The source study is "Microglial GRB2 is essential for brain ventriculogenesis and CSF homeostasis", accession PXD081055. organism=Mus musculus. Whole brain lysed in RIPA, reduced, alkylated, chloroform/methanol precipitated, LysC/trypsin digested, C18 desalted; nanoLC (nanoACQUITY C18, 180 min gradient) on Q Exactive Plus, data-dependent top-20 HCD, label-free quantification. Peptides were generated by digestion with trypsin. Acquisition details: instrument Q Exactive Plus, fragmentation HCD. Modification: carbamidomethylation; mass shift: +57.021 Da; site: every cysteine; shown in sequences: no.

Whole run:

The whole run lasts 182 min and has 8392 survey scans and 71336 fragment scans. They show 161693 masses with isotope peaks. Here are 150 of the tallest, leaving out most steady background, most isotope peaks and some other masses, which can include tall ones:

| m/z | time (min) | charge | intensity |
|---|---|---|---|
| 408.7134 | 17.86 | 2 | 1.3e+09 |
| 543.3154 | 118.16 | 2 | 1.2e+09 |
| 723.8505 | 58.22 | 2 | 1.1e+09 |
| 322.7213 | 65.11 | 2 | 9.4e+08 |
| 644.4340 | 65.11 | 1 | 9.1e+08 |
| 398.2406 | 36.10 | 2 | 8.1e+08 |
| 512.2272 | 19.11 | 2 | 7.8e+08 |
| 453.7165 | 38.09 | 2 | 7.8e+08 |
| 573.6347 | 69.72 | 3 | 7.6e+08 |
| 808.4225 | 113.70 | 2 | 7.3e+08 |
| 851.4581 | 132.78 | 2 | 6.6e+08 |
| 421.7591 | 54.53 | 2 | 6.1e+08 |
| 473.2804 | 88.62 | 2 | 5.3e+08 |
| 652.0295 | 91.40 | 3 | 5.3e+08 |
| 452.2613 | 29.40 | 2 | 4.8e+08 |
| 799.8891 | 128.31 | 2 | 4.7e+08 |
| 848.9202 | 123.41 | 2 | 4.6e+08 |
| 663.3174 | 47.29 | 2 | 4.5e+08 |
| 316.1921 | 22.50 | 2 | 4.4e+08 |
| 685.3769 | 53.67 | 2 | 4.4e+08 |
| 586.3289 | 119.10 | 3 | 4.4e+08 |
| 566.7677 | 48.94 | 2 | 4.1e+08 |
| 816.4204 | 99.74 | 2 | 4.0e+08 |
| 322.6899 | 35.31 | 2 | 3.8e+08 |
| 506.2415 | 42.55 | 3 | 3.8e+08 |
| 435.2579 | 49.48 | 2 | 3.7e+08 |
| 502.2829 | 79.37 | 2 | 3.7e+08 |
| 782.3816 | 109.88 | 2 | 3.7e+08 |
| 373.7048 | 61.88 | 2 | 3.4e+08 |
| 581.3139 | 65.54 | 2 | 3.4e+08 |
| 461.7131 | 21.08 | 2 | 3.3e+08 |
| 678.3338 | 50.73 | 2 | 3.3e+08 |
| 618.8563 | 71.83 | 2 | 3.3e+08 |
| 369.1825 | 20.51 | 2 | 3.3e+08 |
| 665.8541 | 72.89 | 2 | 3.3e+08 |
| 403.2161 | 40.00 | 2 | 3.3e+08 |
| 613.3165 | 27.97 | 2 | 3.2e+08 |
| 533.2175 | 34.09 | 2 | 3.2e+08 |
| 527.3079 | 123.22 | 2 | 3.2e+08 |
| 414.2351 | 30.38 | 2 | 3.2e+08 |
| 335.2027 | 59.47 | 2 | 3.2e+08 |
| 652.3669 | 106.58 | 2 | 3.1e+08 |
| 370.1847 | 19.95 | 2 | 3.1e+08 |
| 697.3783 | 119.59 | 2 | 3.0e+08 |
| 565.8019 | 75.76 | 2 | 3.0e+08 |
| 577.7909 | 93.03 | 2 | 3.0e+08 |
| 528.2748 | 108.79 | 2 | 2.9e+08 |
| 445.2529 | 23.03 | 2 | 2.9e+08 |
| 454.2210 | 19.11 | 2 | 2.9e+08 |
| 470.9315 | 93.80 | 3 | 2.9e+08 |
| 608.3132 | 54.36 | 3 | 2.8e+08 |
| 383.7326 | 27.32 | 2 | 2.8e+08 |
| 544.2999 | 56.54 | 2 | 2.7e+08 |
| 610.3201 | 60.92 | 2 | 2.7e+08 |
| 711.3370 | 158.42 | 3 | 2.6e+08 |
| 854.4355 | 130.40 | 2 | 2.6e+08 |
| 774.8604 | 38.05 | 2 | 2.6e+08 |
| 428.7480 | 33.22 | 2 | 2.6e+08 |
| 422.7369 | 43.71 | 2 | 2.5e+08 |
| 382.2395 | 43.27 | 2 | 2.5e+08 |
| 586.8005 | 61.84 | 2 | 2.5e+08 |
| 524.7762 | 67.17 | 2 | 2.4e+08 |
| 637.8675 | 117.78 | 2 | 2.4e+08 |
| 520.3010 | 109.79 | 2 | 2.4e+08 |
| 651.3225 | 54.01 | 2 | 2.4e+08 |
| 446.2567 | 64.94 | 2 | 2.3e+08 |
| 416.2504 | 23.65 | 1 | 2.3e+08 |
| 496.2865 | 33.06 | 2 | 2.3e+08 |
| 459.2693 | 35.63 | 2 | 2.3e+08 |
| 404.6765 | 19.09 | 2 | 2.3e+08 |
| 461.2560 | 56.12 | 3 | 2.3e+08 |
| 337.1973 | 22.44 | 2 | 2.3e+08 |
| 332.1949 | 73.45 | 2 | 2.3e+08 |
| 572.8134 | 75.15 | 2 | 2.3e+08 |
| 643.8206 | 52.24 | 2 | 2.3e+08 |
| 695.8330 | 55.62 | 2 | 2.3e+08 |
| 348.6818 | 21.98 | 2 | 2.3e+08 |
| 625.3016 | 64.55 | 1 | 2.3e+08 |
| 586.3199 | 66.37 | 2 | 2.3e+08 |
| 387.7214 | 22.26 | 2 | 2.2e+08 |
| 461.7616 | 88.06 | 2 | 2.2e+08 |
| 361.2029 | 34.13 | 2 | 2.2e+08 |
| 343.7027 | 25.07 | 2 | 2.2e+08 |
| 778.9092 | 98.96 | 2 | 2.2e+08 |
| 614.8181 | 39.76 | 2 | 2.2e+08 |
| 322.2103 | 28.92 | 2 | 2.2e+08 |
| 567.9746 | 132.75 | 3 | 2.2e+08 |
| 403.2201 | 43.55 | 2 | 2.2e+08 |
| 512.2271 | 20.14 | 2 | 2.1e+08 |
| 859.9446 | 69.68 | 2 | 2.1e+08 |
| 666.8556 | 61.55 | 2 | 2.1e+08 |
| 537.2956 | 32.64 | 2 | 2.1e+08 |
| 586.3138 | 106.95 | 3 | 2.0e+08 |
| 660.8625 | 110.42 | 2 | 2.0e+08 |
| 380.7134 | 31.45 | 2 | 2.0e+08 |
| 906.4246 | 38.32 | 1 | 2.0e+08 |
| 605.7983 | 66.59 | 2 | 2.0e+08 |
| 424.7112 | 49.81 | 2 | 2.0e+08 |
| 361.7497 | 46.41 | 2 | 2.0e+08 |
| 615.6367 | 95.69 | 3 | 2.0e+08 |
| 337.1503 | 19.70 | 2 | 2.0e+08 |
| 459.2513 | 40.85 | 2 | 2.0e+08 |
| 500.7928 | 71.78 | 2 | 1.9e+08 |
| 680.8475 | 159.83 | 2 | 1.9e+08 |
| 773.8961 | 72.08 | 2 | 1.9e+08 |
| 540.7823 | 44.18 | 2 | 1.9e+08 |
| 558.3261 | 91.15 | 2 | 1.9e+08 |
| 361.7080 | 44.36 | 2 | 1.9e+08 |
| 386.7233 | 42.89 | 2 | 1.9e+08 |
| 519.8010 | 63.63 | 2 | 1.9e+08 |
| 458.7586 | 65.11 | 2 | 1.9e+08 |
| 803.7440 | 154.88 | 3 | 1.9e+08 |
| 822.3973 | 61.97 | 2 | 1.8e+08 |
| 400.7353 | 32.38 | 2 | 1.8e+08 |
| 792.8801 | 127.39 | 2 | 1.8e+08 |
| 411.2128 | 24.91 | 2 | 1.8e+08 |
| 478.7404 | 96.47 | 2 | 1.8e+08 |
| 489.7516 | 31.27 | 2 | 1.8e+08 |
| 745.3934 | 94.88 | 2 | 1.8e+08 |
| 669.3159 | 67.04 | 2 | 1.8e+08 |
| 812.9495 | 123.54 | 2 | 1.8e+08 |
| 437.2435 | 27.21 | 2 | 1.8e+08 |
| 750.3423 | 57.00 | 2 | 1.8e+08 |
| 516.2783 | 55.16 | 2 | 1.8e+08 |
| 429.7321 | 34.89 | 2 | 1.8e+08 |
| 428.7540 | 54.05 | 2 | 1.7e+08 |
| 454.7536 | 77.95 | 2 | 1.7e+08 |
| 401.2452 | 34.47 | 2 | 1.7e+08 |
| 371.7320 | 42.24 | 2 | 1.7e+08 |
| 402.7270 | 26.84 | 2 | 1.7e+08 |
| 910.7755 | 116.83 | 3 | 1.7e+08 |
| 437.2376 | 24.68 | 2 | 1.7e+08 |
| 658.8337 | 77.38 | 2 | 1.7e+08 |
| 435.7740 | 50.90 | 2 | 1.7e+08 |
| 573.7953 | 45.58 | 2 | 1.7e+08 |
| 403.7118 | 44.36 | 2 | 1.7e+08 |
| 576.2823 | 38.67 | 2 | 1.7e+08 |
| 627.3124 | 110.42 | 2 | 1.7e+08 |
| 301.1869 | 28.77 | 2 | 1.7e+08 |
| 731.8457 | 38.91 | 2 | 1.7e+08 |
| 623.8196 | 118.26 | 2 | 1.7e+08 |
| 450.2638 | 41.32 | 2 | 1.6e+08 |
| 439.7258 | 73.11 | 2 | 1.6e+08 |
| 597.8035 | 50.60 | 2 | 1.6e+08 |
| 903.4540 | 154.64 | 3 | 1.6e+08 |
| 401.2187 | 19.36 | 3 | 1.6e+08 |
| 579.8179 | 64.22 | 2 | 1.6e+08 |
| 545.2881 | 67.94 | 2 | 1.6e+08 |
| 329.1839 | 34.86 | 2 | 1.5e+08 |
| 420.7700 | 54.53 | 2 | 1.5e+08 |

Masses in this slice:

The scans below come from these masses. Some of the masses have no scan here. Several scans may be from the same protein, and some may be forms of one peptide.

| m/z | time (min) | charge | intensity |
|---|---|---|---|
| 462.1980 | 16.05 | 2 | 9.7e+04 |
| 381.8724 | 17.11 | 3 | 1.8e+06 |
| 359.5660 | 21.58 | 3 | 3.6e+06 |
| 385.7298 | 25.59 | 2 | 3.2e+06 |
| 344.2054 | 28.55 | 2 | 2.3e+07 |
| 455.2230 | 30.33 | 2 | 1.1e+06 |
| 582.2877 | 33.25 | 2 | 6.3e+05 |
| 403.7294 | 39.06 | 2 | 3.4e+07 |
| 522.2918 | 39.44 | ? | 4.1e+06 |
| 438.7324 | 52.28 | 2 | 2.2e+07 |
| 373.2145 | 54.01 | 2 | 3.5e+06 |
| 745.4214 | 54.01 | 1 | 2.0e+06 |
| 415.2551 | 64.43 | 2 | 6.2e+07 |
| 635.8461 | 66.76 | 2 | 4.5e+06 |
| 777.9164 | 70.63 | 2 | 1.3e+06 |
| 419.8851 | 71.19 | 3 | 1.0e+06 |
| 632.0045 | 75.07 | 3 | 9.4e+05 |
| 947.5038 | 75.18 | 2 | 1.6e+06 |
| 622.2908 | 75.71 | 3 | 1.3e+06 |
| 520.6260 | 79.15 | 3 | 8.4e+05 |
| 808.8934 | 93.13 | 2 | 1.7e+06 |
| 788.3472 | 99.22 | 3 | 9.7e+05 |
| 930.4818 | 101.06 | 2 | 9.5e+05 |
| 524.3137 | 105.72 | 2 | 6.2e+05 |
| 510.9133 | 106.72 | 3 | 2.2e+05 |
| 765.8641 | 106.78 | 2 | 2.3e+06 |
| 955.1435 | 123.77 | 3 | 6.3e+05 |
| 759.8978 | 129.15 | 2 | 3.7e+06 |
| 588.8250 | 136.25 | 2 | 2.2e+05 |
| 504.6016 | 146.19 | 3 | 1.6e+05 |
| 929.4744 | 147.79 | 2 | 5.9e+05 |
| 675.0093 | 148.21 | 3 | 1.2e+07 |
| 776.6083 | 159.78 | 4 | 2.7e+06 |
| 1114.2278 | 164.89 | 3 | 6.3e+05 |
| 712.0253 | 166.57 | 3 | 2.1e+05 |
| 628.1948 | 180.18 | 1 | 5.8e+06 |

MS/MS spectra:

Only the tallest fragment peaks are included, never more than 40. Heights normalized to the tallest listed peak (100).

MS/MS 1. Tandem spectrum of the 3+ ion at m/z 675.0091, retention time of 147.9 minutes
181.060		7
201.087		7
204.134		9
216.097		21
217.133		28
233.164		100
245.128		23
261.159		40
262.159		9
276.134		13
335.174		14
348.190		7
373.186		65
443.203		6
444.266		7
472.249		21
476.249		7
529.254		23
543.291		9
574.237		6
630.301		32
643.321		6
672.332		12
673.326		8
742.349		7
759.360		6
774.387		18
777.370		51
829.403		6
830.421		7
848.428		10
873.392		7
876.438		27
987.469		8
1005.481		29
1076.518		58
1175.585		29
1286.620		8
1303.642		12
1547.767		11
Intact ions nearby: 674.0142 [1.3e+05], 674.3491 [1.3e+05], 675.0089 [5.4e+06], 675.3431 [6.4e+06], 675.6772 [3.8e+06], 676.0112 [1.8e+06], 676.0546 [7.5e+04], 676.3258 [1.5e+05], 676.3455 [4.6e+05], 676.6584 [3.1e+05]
Peak labels: a(2)+ = 233.16, QPF internal = 373.19, y(10)+ = 1076.52, y(7)+ = 777.37, b(2)+ = 261.16, y(6)+ = 630.30, y(9)+ = 1005.48, y(11)+ = 1175.59, PF-CO internal = 217.13, y(8)+ = 876.44, y(5)+ = 529.25, PF internal = 245.13, SQ internal = 216.10, y(14)++ = 774.39, y(3)+ = 335.17, FQ internal = 276.13, PFQVAE internal = 672.33, y(12)+ = 1303.64, y(14)+ = 1547.77, b(7)+ = 848.43, y(2)+ = 204.13, PFQVA internal = 543.29, y(12)-NH3+ = 1286.62, y(9)-H2O+ = 987.47, b(7)-H2O+ = 830.42, b(3)+ = 348.19, AE internal = 201.09, b(4)+ = 476.25, y(15)-H2O++ = 829.40, y(12)-H2O++ = 643.32, FTGH internal = 443.20, y(7)-H2O+ = 759.36
Candidate sequences:
1) FLSQPFQVAEVFTGHMGK (confidence 99%)
From: ATP synthase F(1) complex catalytic subunit beta, mitochondrial (Atp5f1b, P56480)

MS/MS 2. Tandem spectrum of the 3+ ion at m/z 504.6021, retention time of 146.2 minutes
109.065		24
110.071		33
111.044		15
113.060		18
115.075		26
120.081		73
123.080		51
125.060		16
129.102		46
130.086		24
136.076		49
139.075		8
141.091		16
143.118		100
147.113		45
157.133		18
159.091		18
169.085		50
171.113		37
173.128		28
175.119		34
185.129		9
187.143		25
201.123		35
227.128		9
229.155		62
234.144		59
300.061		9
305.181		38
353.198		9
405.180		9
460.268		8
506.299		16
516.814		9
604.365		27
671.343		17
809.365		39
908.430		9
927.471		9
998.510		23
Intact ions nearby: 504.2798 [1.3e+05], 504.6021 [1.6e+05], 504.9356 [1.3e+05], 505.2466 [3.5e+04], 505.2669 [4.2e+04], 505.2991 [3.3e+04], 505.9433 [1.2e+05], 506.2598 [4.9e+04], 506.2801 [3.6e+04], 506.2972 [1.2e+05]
Peak labels: a(2)+ = 143.12, y(2)+ = 234.14, y(1)-H2O+ = 129.10, y(1)+ = 147.11, b(8)+ = 809.37, y(3)+ = 305.18, b(2)+ = 171.11, y(4)-NH3++ = 201.12, y(6)+ = 604.37, y(1)-NH3+ = 130.09, y(2)-NH3++ = 109.07, y(10)+ = 998.51, IA-CO internal = 157.13, y(13)++ = 671.34, b(9)+ = 908.43, y(9)+ = 927.47, IA internal = 185.13
Candidate sequences:
1) GLETIASDVVSLASK plus a sodium ion in place of a proton (+21.982 Da), site not determined (confidence 90%)
From: Dihydrolipoyllysine-residue acetyltransferase component of pyruvate dehydrogenase complex, mitochondrial (Dlat, Q8BMF4)

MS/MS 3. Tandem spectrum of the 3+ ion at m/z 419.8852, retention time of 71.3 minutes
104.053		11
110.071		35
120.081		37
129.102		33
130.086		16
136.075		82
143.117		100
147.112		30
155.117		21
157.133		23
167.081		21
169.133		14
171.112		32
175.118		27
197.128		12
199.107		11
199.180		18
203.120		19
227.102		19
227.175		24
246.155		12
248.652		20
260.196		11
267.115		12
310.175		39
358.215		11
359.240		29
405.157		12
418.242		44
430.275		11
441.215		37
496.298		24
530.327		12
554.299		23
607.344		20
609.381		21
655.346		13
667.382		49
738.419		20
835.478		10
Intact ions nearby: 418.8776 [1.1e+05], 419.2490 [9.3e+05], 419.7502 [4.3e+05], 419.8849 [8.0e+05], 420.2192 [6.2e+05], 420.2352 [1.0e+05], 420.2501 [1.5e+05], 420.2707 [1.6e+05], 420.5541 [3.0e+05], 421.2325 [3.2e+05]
Peak labels: immonium Y = 136.08, y(7)++ = 418.24, immonium H = 110.07, y(3)+ = 359.24, y(1)+ = 175.12, y(4)+ = 496.30, y(5)+ = 609.38, y(4)++ = 248.65, y(6)+ = 738.42, y(2)+ = 246.16, b(3)-H2O+ = 405.16, immonium M = 104.05, y(7)+ = 835.48
Candidate sequences:
1) QMYPELHIAR (confidence 99%)
From: Amyloid beta precursor like protein 1 (Aplp1, Q03157)

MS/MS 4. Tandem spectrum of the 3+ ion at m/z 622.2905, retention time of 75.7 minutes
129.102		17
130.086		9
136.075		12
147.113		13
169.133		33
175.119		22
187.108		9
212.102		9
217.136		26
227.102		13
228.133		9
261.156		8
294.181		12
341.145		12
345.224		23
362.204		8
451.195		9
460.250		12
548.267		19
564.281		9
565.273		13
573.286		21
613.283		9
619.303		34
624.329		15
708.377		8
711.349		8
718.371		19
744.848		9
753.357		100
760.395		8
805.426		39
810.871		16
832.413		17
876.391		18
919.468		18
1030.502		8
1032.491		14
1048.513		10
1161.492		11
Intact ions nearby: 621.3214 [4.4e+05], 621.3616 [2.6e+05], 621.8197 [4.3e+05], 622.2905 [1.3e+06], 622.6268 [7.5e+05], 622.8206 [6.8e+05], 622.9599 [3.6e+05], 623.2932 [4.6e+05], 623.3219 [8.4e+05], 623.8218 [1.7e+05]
Peak labels: y(13)++ = 753.36, a(2)+ = 217.14, y(3)+ = 345.22, y(1)+ = 175.12, y(15)++ = 876.39, y(14)++ = 810.87, immonium Y = 136.08, y(4)+ = 460.25, y(13)-NH3++ = 744.85
Candidate sequences:
1) IMDPNIVGNEHYDVAR and a sodium ion in place of a proton (+21.982 Da), position not fixed by the fragments (confidence 40%)
From: ATP synthase F(1) complex catalytic subunit beta, mitochondrial (Atp5f1b, P56480), if the peptide is right

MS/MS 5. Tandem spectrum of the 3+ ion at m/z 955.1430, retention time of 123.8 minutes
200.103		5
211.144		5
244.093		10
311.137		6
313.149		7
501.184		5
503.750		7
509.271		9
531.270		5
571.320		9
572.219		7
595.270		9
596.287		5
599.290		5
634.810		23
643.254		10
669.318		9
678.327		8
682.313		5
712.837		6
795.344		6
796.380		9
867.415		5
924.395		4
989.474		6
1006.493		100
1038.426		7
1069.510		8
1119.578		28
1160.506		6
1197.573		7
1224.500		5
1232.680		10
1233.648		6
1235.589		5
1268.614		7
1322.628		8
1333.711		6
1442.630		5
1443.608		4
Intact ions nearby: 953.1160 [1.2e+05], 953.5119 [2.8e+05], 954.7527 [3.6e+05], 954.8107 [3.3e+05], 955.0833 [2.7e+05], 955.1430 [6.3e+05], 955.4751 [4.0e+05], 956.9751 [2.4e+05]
Peak labels: y(9)+ = 1006.49, y(10)+ = 1119.58, DQ internal = 244.09, b(6)+ = 509.27, b(12)+ = 1069.51, b(13)+ = 1197.57, b(14)+ = 1268.61, y(9)++ = 503.75, b(4)+ = 313.15, y(12)+ = 1333.71, y(9)-NH3+ = 989.47, y(6)+ = 682.31, QA internal = 200.10, LP internal = 211.14
Candidate sequences:
1) APGSPVSSLSADQASSSTLLPLNSGEFSR selected as M+1 (confidence 90%)
From: Tether containing UBX domain for GLUT4 (Aspscr1, Q8VBT9)

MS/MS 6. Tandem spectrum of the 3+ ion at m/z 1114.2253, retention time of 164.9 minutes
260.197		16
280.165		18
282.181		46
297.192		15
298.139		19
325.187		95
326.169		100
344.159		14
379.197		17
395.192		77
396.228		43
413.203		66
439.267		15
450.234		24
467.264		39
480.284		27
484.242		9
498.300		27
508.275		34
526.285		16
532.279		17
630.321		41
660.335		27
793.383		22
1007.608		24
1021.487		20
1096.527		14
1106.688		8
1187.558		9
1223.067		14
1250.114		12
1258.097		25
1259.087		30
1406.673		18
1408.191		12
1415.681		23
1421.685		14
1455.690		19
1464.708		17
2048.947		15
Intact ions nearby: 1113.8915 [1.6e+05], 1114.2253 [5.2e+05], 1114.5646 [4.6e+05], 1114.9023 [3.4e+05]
Peak labels: none
Candidate sequences: not identified

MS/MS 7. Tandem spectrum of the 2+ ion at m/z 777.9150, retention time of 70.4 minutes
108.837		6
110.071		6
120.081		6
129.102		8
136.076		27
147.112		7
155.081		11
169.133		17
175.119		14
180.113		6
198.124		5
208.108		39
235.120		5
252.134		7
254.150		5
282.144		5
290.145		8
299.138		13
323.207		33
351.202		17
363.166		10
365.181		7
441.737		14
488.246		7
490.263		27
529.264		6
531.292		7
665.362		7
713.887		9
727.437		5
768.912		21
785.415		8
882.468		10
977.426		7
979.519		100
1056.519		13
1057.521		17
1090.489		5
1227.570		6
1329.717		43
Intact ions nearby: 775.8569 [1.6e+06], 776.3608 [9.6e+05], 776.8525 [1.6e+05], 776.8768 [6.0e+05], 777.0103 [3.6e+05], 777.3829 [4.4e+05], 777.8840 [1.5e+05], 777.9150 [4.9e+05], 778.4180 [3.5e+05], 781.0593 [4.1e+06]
Peak labels: y(9)+ = 979.52, y(13)+ = 1329.72, b(2)-H2O+ = 208.11, y(9)++ = 490.26, precursor-H2O++ = 768.91, PGPV internal = 351.20, y(1)+ = 175.12, y(8)++ = 441.74, PG internal = 155.08, y(8)+ = 882.47, b(4)-NH3+ = 363.17, y(14)++ = 713.89, y(7)+ = 785.42, y(13)++ = 665.36, y(4)+ = 488.25, PPG internal = 252.13, GPV internal = 254.15, a(2)+ = 198.12, PPS internal = 282.14
Candidate sequences:
1) QPPGPVPPPSLPSER (confidence 99%)
From: ARF GTPase-activating protein GIT1 (Git1, Q68FF6)

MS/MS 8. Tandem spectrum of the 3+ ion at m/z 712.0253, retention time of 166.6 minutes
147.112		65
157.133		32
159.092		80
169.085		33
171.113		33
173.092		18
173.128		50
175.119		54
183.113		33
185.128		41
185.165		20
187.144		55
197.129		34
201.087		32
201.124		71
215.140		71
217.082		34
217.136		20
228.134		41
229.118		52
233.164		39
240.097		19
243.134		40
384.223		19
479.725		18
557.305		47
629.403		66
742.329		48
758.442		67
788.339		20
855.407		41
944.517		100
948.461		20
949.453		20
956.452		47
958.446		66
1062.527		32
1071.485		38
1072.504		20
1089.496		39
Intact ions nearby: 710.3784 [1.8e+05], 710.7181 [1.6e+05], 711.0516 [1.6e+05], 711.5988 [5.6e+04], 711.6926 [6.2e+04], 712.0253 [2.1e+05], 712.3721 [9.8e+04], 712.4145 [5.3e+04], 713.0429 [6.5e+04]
Peak labels: none
Candidate sequences: not identified

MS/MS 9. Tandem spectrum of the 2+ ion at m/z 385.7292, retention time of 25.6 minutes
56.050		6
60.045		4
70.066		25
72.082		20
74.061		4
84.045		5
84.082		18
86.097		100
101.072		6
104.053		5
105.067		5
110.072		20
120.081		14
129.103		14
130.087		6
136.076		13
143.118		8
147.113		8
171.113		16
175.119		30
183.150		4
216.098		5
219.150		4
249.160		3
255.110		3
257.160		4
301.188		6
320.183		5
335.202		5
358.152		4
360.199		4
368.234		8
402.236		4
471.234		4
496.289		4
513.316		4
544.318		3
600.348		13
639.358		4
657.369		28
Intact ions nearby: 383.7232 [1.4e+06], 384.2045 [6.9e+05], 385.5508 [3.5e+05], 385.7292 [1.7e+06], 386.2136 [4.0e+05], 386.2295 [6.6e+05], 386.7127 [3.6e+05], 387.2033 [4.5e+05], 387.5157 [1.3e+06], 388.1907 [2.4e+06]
Peak labels: immonium L/I = 86.10, y(1)+ = 175.12, y(6)+ = 657.37, immonium P = 70.07, b(2)+ = 171.11, y(5)+ = 600.35, a(2)+ = 143.12, y(3)-NH3+ = 368.23, immonium Q = 101.07, y(6)-H2O++ = 320.18, immonium Q-NH3 = 84.05, SQ internal = 216.10, y(4)+ = 513.32, y(4)++ = 257.16, immonium S = 60.05, y(4)-NH3+ = 496.29, y(6)-H2O+ = 639.36
Candidate sequences:
1) LGSQPIR (confidence 95%)
From: Traf2 and NCK-interacting protein kinase (Tnik, P83510)

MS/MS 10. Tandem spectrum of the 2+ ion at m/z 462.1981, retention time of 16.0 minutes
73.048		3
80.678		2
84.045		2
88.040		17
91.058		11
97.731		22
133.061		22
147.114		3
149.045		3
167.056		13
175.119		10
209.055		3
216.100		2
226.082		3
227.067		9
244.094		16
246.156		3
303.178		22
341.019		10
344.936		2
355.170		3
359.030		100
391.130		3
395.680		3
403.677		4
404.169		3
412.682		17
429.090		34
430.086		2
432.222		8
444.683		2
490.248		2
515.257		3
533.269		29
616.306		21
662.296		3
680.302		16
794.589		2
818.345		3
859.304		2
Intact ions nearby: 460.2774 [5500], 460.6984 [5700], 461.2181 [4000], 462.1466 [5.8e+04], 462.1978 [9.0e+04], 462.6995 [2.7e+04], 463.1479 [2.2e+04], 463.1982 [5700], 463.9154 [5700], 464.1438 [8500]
Peak labels: y(4)+ = 533.27, y(2)+ = 303.18, y(5)-CH4SO+ = 616.31, a(1)+ = 88.04, b(2)+ = 244.09, y(5)+ = 680.30, y(1)+ = 175.12, b(2)-NH3+ = 227.07, y(3)+ = 432.22, y(6)-H2O++ = 395.68, b(3)+ = 391.13, y(4)-H2O+ = 515.26, b(2)-H2O+ = 226.08, y(5)-H2O+ = 662.30, immonium E-H2O = 84.05, a(2)+ = 216.10
Candidate sequences:
1) DQM(ox)TEQR (confidence 99%)
From: Inositol 1,4,5-trisphosphate-gated calcium channel ITPR1 (Itpr1, P11881)

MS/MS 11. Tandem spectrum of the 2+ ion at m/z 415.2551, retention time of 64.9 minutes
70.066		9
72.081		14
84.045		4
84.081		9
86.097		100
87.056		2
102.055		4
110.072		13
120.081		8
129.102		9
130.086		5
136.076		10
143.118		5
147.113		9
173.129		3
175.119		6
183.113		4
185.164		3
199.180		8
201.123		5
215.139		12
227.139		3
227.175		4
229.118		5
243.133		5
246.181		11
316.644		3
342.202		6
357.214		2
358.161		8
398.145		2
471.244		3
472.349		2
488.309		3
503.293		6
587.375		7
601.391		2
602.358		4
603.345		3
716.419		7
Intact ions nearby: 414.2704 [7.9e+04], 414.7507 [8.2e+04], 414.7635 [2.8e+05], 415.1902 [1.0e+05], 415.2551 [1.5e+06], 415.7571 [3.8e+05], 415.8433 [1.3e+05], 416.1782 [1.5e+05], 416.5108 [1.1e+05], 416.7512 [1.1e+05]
Peak labels: immonium L/I = 86.10, immonium V = 72.08, a(2)+ = 215.14, y(2)+ = 246.18, y(1)+ = 147.11, immonium K-NH3 = 84.08, y(1)-H2O+ = 129.10, b(3)+ = 358.16, LI-CO internal = 199.18, y(5)+ = 587.38, y(6)+ = 716.42, DLI internal = 342.20, DL-CO internal = 201.12, b(2)+ = 243.13, DL internal = 229.12, y(1)-NH3+ = 130.09, LI internal = 227.18, immonium E = 102.06, immonium E-H2O = 84.05, b(4)+ = 471.24, y(4)+ = 472.35
Candidate sequences:
1) LEDLIVK (confidence 90%)
From: Acetyl-CoA acetyltransferase, mitochondrial (Acat1, Q8QZT1)

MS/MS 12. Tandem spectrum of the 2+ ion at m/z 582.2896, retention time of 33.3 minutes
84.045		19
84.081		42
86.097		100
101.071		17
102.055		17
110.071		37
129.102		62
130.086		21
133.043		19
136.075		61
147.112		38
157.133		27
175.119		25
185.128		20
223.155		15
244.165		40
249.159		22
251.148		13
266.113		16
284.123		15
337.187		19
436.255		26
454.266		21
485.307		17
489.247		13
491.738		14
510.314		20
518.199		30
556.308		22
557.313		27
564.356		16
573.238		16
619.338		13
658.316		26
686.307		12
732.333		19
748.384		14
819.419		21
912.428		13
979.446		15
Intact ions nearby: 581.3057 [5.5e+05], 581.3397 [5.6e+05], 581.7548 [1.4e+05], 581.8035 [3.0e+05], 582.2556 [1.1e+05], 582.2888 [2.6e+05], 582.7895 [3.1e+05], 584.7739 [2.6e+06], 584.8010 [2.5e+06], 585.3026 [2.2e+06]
Peak labels: immonium L/I = 86.10, y(1)-H2O+ = 129.10, immonium K-NH3 = 84.08, y(1)+ = 147.11, a(2)+ = 157.13, y(1)-NH3+ = 130.09, y(8)+ = 819.42, b(2)+ = 185.13, immonium E-H2O = 84.05, immonium C(cam) = 133.04, immonium E = 102.06, y(9)+ = 979.45, y(7)+ = 748.38, y(6)+ = 619.34
Candidate sequences:
1) LACAESTLGNK (confidence 99%)
From: Nesprin-1 (Syne1, Q6ZWR6)

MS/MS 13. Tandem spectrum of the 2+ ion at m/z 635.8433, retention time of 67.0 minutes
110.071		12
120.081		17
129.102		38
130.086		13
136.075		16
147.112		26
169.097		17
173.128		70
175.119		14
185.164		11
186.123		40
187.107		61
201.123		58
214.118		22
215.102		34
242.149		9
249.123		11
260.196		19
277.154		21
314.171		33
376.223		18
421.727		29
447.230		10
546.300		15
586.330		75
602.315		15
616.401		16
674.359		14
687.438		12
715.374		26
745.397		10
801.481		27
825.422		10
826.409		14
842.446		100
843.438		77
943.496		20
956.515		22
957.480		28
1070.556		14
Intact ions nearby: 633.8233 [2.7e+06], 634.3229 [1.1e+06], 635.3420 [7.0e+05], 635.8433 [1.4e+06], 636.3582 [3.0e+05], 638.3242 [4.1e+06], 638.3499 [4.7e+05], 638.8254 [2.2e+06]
Peak labels: y(8)+ = 842.45, a(2)+ = 173.13, b(2)+ = 201.12, y(8)++ = 421.73, y(9)+ = 957.48, y(5)+ = 546.30, y(1)+ = 175.12, y(6)+ = 674.36, y(10)+ = 1070.56, y(8)-NH3+ = 825.42, y(7)+ = 745.40, y(4)+ = 447.23
Candidate sequences:
1) SLLDPAQVQSGR (confidence 99%)
From: ARF GTPase-activating protein GIT1 (Git1, Q68FF6)

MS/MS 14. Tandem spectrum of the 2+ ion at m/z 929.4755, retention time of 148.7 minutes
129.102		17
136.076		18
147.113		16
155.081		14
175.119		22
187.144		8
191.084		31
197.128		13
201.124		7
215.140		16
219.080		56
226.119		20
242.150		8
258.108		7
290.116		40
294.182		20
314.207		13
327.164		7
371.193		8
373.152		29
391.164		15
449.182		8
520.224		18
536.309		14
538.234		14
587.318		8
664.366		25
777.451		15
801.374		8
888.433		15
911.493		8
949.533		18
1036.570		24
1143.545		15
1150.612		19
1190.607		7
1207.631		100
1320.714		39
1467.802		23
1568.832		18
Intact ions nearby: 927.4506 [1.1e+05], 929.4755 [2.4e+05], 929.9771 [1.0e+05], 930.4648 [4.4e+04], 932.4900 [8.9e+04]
Peak labels: none
Candidate sequences: no confident match

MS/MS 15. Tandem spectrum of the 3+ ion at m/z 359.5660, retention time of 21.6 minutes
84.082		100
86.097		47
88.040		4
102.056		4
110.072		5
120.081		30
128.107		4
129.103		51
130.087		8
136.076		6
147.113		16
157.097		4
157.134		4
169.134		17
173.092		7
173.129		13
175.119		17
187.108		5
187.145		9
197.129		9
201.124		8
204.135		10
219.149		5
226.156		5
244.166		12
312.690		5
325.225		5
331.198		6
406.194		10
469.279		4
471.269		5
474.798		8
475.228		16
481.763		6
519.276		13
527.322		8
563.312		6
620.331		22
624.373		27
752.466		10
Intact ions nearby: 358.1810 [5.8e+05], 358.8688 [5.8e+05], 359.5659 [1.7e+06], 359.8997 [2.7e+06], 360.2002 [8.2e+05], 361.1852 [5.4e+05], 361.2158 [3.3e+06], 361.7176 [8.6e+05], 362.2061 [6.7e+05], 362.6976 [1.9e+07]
Peak labels: immonium K-NH3 = 84.08, y(1)-H2O+ = 129.10, y(6)+ = 624.37, y(1)+ = 147.11, y(2)+ = 244.17, y(7)+ = 752.47, y(9)++ = 474.80, y(1)-NH3+ = 130.09, y(5)+ = 527.32, y(3)+ = 331.20, b(2)+ = 226.16, y(6)++ = 312.69, b(3)+ = 325.23, y(3)-H2O++ = 157.10
Candidate sequences:
1) KPVKPPVSPK (confidence 99%)
From: Caskin-1 (Caskin1, Q6P9K8)

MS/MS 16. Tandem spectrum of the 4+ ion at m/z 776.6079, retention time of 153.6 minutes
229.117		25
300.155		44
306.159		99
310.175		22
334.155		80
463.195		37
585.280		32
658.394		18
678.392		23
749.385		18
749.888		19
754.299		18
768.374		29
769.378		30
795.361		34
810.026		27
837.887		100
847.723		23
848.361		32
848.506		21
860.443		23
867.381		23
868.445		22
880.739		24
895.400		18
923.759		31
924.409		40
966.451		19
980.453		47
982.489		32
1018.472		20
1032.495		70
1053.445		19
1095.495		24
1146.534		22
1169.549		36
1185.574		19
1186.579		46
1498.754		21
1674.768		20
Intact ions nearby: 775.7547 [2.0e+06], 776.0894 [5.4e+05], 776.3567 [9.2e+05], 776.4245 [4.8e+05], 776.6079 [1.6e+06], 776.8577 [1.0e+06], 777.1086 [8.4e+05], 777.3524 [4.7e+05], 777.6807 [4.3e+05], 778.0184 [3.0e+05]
Peak labels: none
Candidate sequences: unidentified

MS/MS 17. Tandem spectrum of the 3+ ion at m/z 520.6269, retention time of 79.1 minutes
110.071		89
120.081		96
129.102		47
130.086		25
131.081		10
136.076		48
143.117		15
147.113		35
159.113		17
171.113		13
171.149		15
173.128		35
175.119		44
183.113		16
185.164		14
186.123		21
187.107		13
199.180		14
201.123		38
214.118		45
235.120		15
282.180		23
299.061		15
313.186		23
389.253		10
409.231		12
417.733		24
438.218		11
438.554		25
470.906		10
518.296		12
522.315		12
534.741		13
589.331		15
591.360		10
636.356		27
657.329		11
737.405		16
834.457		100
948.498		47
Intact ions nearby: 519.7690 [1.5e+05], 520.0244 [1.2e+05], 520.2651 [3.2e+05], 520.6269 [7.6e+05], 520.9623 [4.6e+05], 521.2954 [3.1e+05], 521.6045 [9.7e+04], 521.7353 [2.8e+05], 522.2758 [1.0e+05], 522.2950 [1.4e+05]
Peak labels: y(7)+ = 834.46, immonium H = 110.07, y(8)+ = 948.50, VN internal = 214.12, b(2)+ = 201.12, a(2)+ = 173.13, y(5)+ = 636.36, y(7)++ = 417.73, VVN internal = 313.19, b(3)-H2O+ = 282.18, VN-CO internal = 186.12, SV-CO internal = 159.11, y(6)+ = 737.41, b(2)-H2O+ = 183.11, y(2)-H2O+ = 235.12, SV internal = 187.11, y(4)+ = 522.32, y(3)+ = 409.23
Candidate sequences:
1) ISVVNVNPTNIRPH (confidence 99%)
From: Traf2 and NCK-interacting protein kinase (Tnik, P83510)

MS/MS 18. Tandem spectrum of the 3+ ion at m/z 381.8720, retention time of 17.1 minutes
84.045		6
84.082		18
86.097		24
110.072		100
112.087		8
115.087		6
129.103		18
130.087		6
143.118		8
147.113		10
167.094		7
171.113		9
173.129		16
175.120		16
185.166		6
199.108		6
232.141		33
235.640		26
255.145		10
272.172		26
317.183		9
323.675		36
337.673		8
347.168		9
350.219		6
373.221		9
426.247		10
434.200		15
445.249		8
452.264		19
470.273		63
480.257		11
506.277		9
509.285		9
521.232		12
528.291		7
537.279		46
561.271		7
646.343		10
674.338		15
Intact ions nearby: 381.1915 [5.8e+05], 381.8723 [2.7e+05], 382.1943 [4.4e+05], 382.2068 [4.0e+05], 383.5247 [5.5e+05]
Peak labels: immonium H = 110.07, y(4)+ = 470.27, b(5)+ = 537.28, y(6)-H2O++ = 323.68, y(2)+ = 272.17, y(4)++ = 235.64, y(4)-H2O+ = 452.26, y(1)+ = 175.12, b(6)+ = 674.34, b(4)+ = 480.26, y(2)-NH3+ = 255.15, y(6)-H2O+ = 646.34, y(3)+ = 373.22, PT-CO internal = 171.11, a(5)+ = 509.29, immonium R-NH3 = 112.09, b(6)++ = 337.67, PT internal = 199.11, immonium E-H2O = 84.05
Candidate sequences:
1) RPPEGHPTPR (confidence 99%)
From: Caskin-1 (Caskin1, Q6P9K8)

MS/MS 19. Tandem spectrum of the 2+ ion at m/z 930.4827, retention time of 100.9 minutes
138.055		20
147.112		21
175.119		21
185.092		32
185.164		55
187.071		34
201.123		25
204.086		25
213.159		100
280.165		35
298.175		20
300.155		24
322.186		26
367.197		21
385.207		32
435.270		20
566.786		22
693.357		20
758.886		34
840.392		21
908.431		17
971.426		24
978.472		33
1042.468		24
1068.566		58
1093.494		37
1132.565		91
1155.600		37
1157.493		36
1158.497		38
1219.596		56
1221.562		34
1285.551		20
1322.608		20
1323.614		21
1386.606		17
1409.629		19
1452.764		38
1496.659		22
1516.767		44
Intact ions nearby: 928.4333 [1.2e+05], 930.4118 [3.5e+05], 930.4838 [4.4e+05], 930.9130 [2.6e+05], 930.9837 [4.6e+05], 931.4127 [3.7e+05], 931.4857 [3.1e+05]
Peak labels: b(2)+ = 213.16, y(10)+ = 1132.57, y(10)-CH4SO+ = 1068.57, y(11)+ = 1219.60, a(2)+ = 185.16, y(14)+ = 1516.77, y(14)-CH4SO+ = 1452.76, y(11)-CH4SO+ = 1155.60, PSL-H2O internal = 280.17, y(14)++ = 758.89, PSLS internal = 385.21, y(10)++ = 566.79, y(1)+ = 147.11, PSL internal = 298.18
Candidate sequences:
1) VLMPSLSPTM(ox)EQGNIVK (confidence 90%)
From: Pyruvate dehydrogenase protein X component, mitochondrial (Pdhx, Q8BKZ9)

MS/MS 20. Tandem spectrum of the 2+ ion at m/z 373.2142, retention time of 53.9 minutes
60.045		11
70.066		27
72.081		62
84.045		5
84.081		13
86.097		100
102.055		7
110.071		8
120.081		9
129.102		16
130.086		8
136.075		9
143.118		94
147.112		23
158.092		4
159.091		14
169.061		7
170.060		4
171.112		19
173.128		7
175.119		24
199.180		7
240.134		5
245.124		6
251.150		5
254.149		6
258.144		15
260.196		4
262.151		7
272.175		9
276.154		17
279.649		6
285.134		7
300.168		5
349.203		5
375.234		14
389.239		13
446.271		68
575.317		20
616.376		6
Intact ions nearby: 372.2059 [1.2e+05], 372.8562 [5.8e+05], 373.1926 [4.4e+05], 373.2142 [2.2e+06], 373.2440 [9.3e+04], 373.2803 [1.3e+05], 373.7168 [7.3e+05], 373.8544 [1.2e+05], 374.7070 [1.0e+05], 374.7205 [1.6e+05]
Peak labels: immonium L/I = 86.10, y(4)+ = 446.27, y(1)+ = 175.12, y(3)+ = 375.23, immonium S = 60.05, a(1)+ = 102.06, y(2)+ = 262.15, b(2)-H2O+ = 169.06, y(2)-NH3+ = 245.12, y(6)+ = 616.38, y(1)-NH3+ = 158.09
Candidate sequences:
1) (ac)-SGIALSR (confidence 99%)
From: SUMO-conjugating enzyme UBC9 (Ube2i, P63280)

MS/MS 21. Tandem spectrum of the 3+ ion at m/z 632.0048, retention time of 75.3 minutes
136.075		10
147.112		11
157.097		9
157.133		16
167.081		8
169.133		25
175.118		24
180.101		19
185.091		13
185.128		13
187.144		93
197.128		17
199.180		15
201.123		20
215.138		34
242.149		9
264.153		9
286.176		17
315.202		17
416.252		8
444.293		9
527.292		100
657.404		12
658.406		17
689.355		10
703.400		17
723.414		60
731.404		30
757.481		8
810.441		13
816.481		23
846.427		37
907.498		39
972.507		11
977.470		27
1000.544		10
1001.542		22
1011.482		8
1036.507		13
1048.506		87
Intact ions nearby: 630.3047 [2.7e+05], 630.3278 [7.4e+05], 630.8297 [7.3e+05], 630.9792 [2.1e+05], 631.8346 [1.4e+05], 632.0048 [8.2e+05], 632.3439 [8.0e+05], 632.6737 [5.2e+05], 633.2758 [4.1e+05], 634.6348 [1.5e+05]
Peak labels: y(5)+ = 527.29, y(7)+ = 723.41, y(9)+ = 907.50, y(1)+ = 175.12, a(2)+ = 157.13, y(8)+ = 810.44, b(2)+ = 185.13, LAG internal = 242.15, y(5)++ = 264.15
Candidate sequences:
1) ALAGLQSSSATPSPVPSPAR (confidence 90%)
From: Caskin-1 (Caskin1, Q6P9K8)
Probable co-eluting peptide: SSSSVLSSLTPAK, charge 2, m/z 632.35; its peaks: y(1)+ = 147.11, y(3)+ = 315.20, y(4)+ = 416.25, y(7)+ = 703.40, y(8)+ = 816.48

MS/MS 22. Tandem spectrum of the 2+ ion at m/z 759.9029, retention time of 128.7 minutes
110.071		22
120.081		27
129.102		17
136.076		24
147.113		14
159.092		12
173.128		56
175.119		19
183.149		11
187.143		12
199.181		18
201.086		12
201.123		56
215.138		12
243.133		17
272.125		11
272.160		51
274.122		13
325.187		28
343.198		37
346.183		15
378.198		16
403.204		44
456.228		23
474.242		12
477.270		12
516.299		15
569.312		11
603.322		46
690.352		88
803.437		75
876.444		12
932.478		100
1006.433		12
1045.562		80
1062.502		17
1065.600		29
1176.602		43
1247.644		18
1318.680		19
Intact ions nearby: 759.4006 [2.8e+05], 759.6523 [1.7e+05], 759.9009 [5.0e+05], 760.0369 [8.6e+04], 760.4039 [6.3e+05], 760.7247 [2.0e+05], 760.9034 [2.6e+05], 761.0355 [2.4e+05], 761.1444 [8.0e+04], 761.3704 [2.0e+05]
Peak labels: y(10)+ = 932.48, y(8)+ = 690.35, y(11)+ = 1045.56, y(9)+ = 803.44, a(2)+ = 173.13, b(2)+ = 201.12, b(3)+ = 272.16, y(7)+ = 603.32, y(5)+ = 403.20, y(12)+ = 1176.60, b(4)+ = 343.20, b(4)-H2O+ = 325.19, b(5)-H2O+ = 456.23, y(14)+ = 1318.68, y(1)+ = 175.12, y(13)+ = 1247.64, LE internal = 243.13, y(4)+ = 346.18, AAM internal = 274.12, LE-CO internal = 215.14, b(5)+ = 474.24, b(6)-H2O+ = 569.31
Candidate sequences:
1) SIAAMLELSSIGGGGR (confidence 99%)
From: Caskin-1 (Caskin1, Q6P9K8)
Probable co-eluting peptide: YGELEEGIDVLDADGNLVGSSK, charge 3, m/z 760.70; its peaks: y(1)+ = 147.11, y(4)+ = 378.20, y(5)+ = 477.27, y(9)+ = 876.44, b(9)+ = 1006.43, y(11)+ = 1062.50

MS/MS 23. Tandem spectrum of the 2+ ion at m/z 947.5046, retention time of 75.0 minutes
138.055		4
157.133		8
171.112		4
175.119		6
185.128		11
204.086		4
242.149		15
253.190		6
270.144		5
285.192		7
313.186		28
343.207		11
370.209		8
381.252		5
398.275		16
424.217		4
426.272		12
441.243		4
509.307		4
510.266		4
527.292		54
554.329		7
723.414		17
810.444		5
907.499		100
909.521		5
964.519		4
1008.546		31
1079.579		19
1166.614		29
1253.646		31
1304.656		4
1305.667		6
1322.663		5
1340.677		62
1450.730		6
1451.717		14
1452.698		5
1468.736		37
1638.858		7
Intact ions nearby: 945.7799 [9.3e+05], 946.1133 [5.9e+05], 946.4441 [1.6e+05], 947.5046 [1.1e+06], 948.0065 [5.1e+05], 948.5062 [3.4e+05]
The same neutral mass as scan 21, at another charge and at about the same time. Shared peaks include scan 21's b(2)+, y(1)+, y(5)+, y(7)+, y(8)+ and y(9)+.
Peak labels: y(9)+ = 907.50, y(14)+ = 1340.68, y(5)+ = 527.29, y(15)+ = 1468.74, y(10)+ = 1008.55, y(13)+ = 1253.65, y(12)+ = 1166.61, b(4)+ = 313.19, y(11)+ = 1079.58, y(7)+ = 723.41, a(5)+ = 398.28, LQ internal = 242.15, y(15)-NH3+ = 1451.72, b(5)+ = 426.27, b(2)+ = 185.13, y(3)+ = 343.21, a(2)+ = 157.13, AGLQ internal = 370.21, b(6)+ = 554.33, a(4)+ = 285.19, y(15)-H2O+ = 1450.73, y(1)+ = 175.12, y(8)+ = 810.44, y(14)-H2O+ = 1322.66, ATP internal = 270.14, y(5)-NH3+ = 510.27, GL internal = 171.11
Candidate sequences:
1) ALAGLQSSSATPSPVPSPAR (confidence 99%)
From: Caskin-1 (Caskin1, Q6P9K8)

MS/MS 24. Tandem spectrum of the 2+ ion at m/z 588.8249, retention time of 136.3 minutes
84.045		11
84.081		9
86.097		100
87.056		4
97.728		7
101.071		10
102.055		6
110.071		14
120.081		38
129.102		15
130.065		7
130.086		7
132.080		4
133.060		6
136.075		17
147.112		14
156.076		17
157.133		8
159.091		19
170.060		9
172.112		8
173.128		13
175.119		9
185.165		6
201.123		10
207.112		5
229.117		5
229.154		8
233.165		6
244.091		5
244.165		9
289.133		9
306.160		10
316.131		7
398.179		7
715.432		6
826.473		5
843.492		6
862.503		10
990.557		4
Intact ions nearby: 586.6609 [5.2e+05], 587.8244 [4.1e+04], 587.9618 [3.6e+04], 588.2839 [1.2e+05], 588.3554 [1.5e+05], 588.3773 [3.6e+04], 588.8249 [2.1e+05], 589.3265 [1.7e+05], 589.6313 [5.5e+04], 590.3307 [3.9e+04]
Peak labels: immonium L/I = 86.10, immonium F = 120.08, immonium W = 159.09, y(1)-H2O+ = 129.10, y(1)+ = 147.11, immonium Q-NH3 = 84.05, immonium Q = 101.07, DL-CO internal = 201.12, a(2)+ = 306.16, immonium K-NH3 = 84.08, y(2)-NH3+ = 229.15, y(1)-NH3+ = 130.09, y(7)+ = 843.49, y(6)+ = 715.43, y(7)-NH3+ = 826.47, DL internal = 229.12, QD internal = 244.09, y(8)+ = 990.56
Candidate sequences:
1) WFQLQDLVK (confidence 99%)
From: Nesprin-1 (Syne1, Q6ZWR6)

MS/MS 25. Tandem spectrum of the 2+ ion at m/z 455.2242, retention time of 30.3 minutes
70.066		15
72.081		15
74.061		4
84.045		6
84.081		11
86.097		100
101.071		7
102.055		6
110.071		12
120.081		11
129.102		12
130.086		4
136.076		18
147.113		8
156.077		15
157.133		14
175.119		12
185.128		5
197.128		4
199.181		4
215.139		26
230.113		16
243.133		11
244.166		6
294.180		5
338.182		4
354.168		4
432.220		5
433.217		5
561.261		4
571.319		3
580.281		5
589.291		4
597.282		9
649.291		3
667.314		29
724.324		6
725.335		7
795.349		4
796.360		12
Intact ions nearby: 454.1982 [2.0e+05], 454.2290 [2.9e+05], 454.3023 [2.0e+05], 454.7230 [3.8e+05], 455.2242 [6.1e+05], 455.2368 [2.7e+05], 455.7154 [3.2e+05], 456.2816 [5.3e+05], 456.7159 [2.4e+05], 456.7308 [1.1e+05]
Peak labels: immonium L/I = 86.10, y(6)+ = 667.31, a(2)+ = 215.14, y(7)+ = 796.36, y(1)+ = 175.12, immonium F = 120.08, b(2)+ = 243.13, immonium E-H2O = 84.05, immonium E = 102.06, y(4)+ = 433.22, y(5)+ = 580.28
Candidate sequences:
1) LESFNGSR (confidence 99%)
From: BRISC and BRCA1-A complex member 1 (Babam1, Q3UI43)

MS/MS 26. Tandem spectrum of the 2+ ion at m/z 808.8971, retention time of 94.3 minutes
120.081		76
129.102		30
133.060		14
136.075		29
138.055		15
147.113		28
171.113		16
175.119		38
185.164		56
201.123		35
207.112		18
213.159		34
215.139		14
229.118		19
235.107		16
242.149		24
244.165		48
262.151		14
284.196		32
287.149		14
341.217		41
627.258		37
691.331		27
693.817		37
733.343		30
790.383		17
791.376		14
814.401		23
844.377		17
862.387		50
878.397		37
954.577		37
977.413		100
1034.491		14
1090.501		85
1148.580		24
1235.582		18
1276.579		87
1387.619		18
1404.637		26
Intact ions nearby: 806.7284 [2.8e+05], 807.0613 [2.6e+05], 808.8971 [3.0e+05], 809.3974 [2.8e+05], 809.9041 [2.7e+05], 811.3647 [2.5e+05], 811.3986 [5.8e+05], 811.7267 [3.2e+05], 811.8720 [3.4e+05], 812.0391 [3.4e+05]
Peak labels: y(8)+ = 977.41, y(10)+ = 1276.58, y(9)+ = 1090.50, a(2)+ = 185.16, y(7)+ = 862.39, b(3)+ = 341.22, y(1)+ = 175.12, y(11)-H2O++ = 693.82, LD-CO internal = 201.12, b(2)+ = 213.16, y(6)+ = 733.34, y(11)+ = 1404.64, IQ internal = 242.15, LD internal = 229.12, y(11)-NH3+ = 1387.62, y(7)-H2O+ = 844.38, y(2)+ = 262.15
Candidate sequences:
1) VIQWLDENEEVSR (confidence 99%)
From: Protein unc-13 homolog A (Unc13a, Q4KUS2)

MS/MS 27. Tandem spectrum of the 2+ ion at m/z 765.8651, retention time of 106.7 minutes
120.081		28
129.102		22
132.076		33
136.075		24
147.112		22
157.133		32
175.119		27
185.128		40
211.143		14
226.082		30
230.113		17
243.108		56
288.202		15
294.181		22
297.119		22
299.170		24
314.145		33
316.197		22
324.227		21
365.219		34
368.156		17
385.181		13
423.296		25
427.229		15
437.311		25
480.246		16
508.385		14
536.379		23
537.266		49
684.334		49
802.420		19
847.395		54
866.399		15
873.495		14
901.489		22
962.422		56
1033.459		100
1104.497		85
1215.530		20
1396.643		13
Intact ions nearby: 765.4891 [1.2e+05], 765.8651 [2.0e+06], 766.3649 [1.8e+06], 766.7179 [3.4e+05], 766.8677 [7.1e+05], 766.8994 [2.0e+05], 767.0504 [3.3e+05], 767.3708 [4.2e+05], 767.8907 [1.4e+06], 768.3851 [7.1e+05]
Peak labels: y(9)+ = 1033.46, y(10)+ = 1104.50, NQ internal = 243.11, y(8)+ = 962.42, b(8)+ = 847.40, y(5)+ = 537.27, b(7)+ = 684.33, b(2)+ = 185.13, y(3)+ = 365.22, ANQ internal = 314.15, a(2)+ = 157.13, immonium F = 120.08, immonium Y = 136.08, b(3)+ = 299.17, y(1)+ = 147.11, y(2)+ = 294.18, y(1)-H2O+ = 129.10, y(11)-NH3+ = 1215.53, y(4)+ = 480.25, b(4)+ = 427.23, ANQA internal = 385.18
Candidate sequences:
1) LANQAADYFGDAFK (confidence 99%)
From: Programmed cell death 6-interacting protein (Pdcd6ip, Q9WU78)

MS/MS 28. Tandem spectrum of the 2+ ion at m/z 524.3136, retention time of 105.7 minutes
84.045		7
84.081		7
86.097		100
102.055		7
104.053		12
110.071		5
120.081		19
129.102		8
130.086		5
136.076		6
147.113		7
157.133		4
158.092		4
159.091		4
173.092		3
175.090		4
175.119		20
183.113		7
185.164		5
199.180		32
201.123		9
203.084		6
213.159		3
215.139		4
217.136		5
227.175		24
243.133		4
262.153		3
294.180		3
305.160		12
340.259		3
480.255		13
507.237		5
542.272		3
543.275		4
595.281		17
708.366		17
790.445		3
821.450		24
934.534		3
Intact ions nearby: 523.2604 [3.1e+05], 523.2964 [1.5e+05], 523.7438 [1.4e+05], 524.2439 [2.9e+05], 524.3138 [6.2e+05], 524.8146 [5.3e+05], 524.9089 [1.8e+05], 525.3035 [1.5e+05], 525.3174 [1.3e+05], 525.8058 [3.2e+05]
Peak labels: immonium L/I = 86.10, a(2)+ = 199.18, b(2)+ = 227.18, y(7)+ = 821.45, y(1)+ = 175.12, y(6)+ = 708.37, y(5)+ = 595.28, y(4)+ = 480.26, immonium Y = 136.08, y(1)-NH3+ = 158.09, b(3)+ = 340.26, y(8)+ = 934.53
Candidate sequences:
1) LLLIDYAAR (confidence 99%)
From: Plexin-A3 (Plxna3, P70208)

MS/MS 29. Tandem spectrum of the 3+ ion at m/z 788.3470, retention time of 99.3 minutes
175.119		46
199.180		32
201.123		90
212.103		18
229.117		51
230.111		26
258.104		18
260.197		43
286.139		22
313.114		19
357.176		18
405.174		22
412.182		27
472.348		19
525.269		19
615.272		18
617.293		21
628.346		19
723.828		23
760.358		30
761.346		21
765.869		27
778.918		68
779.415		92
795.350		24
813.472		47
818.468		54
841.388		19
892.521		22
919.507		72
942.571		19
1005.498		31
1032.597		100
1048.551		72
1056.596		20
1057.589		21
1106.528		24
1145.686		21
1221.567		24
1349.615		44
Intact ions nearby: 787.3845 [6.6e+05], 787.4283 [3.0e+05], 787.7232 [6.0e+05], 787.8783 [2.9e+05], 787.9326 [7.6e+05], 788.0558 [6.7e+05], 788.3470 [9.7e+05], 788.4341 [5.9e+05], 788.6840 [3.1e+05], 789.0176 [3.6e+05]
Peak labels: a(2)+ = 201.12, b(2)+ = 229.12, y(1)+ = 175.12, y(6)+ = 617.29, y(8)+ = 841.39
Candidate sequences:
1) LDAWDEAQVEFM(ox)ASHGNEAAR (confidence 60%)
From: ArfGAP with dual PH domains 1 (Adap1, E9PY16), if the peptide is right

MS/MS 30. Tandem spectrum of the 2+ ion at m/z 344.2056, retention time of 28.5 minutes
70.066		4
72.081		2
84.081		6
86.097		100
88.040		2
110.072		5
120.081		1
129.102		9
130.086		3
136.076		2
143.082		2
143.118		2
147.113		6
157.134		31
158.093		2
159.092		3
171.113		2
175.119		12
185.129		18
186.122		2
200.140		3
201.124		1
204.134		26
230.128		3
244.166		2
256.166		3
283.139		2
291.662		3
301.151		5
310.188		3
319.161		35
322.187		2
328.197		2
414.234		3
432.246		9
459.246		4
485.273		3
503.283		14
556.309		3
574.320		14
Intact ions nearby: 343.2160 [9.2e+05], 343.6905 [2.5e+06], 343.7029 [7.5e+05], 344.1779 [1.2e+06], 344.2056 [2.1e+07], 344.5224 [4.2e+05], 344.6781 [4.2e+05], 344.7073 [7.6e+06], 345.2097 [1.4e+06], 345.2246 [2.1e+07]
Peak labels: immonium L/I = 86.10, a(2)+ = 157.13, y(2)+ = 204.13, b(2)+ = 185.13, y(5)+ = 503.28, y(4)+ = 432.25, y(1)-H2O+ = 129.10, immonium K-NH3 = 84.08, y(1)+ = 147.11, y(5)-H2O+ = 485.27, y(1)-NH3+ = 130.09, b(3)+ = 256.17, y(4)-H2O+ = 414.23, immonium V = 72.08, AV internal = 171.11, AV-CO internal = 143.12
Candidate sequences:
1) ALAVEGK (confidence 55%)

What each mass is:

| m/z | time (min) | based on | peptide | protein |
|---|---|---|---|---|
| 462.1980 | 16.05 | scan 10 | DQM(ox)TEQR | Itpr1 |
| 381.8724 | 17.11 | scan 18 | RPPEGHPTPR | Caskin1 |
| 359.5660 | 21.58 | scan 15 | KPVKPPVSPK | Caskin1 |
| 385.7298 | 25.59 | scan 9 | LGSQPIR | Tnik |
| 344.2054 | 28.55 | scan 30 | ALAVEGK (uncertain) | - |
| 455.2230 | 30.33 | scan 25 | LESFNGSR | Babam1 |
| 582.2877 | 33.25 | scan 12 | LACAESTLGNK | Syne1 |
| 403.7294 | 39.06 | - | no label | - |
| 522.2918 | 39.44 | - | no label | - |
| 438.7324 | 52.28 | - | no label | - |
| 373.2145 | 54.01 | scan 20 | (ac)-SGIALSR | Ube2i |
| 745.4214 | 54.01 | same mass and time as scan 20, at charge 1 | (ac)-SGIALSR | Ube2i |
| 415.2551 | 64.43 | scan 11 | LEDLIVK | Acat1 |
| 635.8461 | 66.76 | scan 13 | SLLDPAQVQSGR | Git1 |
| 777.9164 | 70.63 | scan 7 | QPPGPVPPPSLPSER | Git1 |
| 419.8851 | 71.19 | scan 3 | QMYPELHIAR | Aplp1 |
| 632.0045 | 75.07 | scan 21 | ALAGLQSSSATPSPVPSPAR | Caskin1 |
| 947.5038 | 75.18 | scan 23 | ALAGLQSSSATPSPVPSPAR | Caskin1 |
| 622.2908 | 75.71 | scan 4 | IMDPNIVGNEHYDVAR with a sodium ion in place of a proton (+21.982 Da) (unlocalised) (only a guess) | Atp5f1b, if the peptide is right |
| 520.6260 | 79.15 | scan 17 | ISVVNVNPTNIRPH | Tnik |
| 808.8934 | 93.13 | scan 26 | VIQWLDENEEVSR | Unc13a |
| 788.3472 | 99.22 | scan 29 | LDAWDEAQVEFM(ox)ASHGNEAAR (uncertain) | Adap1, if the peptide is right |
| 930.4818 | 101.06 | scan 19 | VLMPSLSPTM(ox)EQGNIVK | Pdhx |
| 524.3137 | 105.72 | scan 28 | LLLIDYAAR | Plxna3 |
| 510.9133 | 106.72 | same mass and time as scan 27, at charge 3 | LANQAADYFGDAFK | Pdcd6ip |
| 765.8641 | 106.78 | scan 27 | LANQAADYFGDAFK | Pdcd6ip |
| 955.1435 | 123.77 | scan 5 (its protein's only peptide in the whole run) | APGSPVSSLSADQASSSTLLPLNSGEFSR selected as M+1 | Aspscr1 (rests on one peptide) |
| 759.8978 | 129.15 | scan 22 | SIAAMLELSSIGGGGR | Caskin1 |
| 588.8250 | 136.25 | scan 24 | WFQLQDLVK | Syne1 |
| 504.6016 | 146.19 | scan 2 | GLETIASDVVSLASK, carrying a sodium ion in place of a proton (+21.982 Da) at an undetermined site | Dlat |
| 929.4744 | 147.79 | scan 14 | no label | - |
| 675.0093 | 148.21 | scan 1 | FLSQPFQVAEVFTGHMGK | Atp5f1b |
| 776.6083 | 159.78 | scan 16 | no label | - |
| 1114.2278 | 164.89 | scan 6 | no label | - |
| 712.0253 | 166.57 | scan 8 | no label | - |
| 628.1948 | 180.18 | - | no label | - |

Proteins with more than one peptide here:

- Scans 7 and 13: 2 peptides of ARF GTPase-activating protein GIT1 (Git1, Q68FF6). These scans cover residues 79-90 and 482-496 of its 770 residues.
- Scans 9 and 17: 2 peptides of Traf2 and NCK-interacting protein kinase (Tnik, P83510). These scans cover residues 670-676 and 983-996 of its 1323 residues.
- Scans 12 and 24: 2 peptides of Nesprin-1 (Syne1, Q6ZWR6). These scans cover residues 2645-2655 and 4323-4331 of its 8799 residues.
- Scans 15, 18, 21, 22 and 23: 4 peptides of Caskin-1 (Caskin1, Q6P9K8). These scans cover residues 1005-1020, 1024-1033, 1222-1231 and 1288-1307 of its 1431 residues.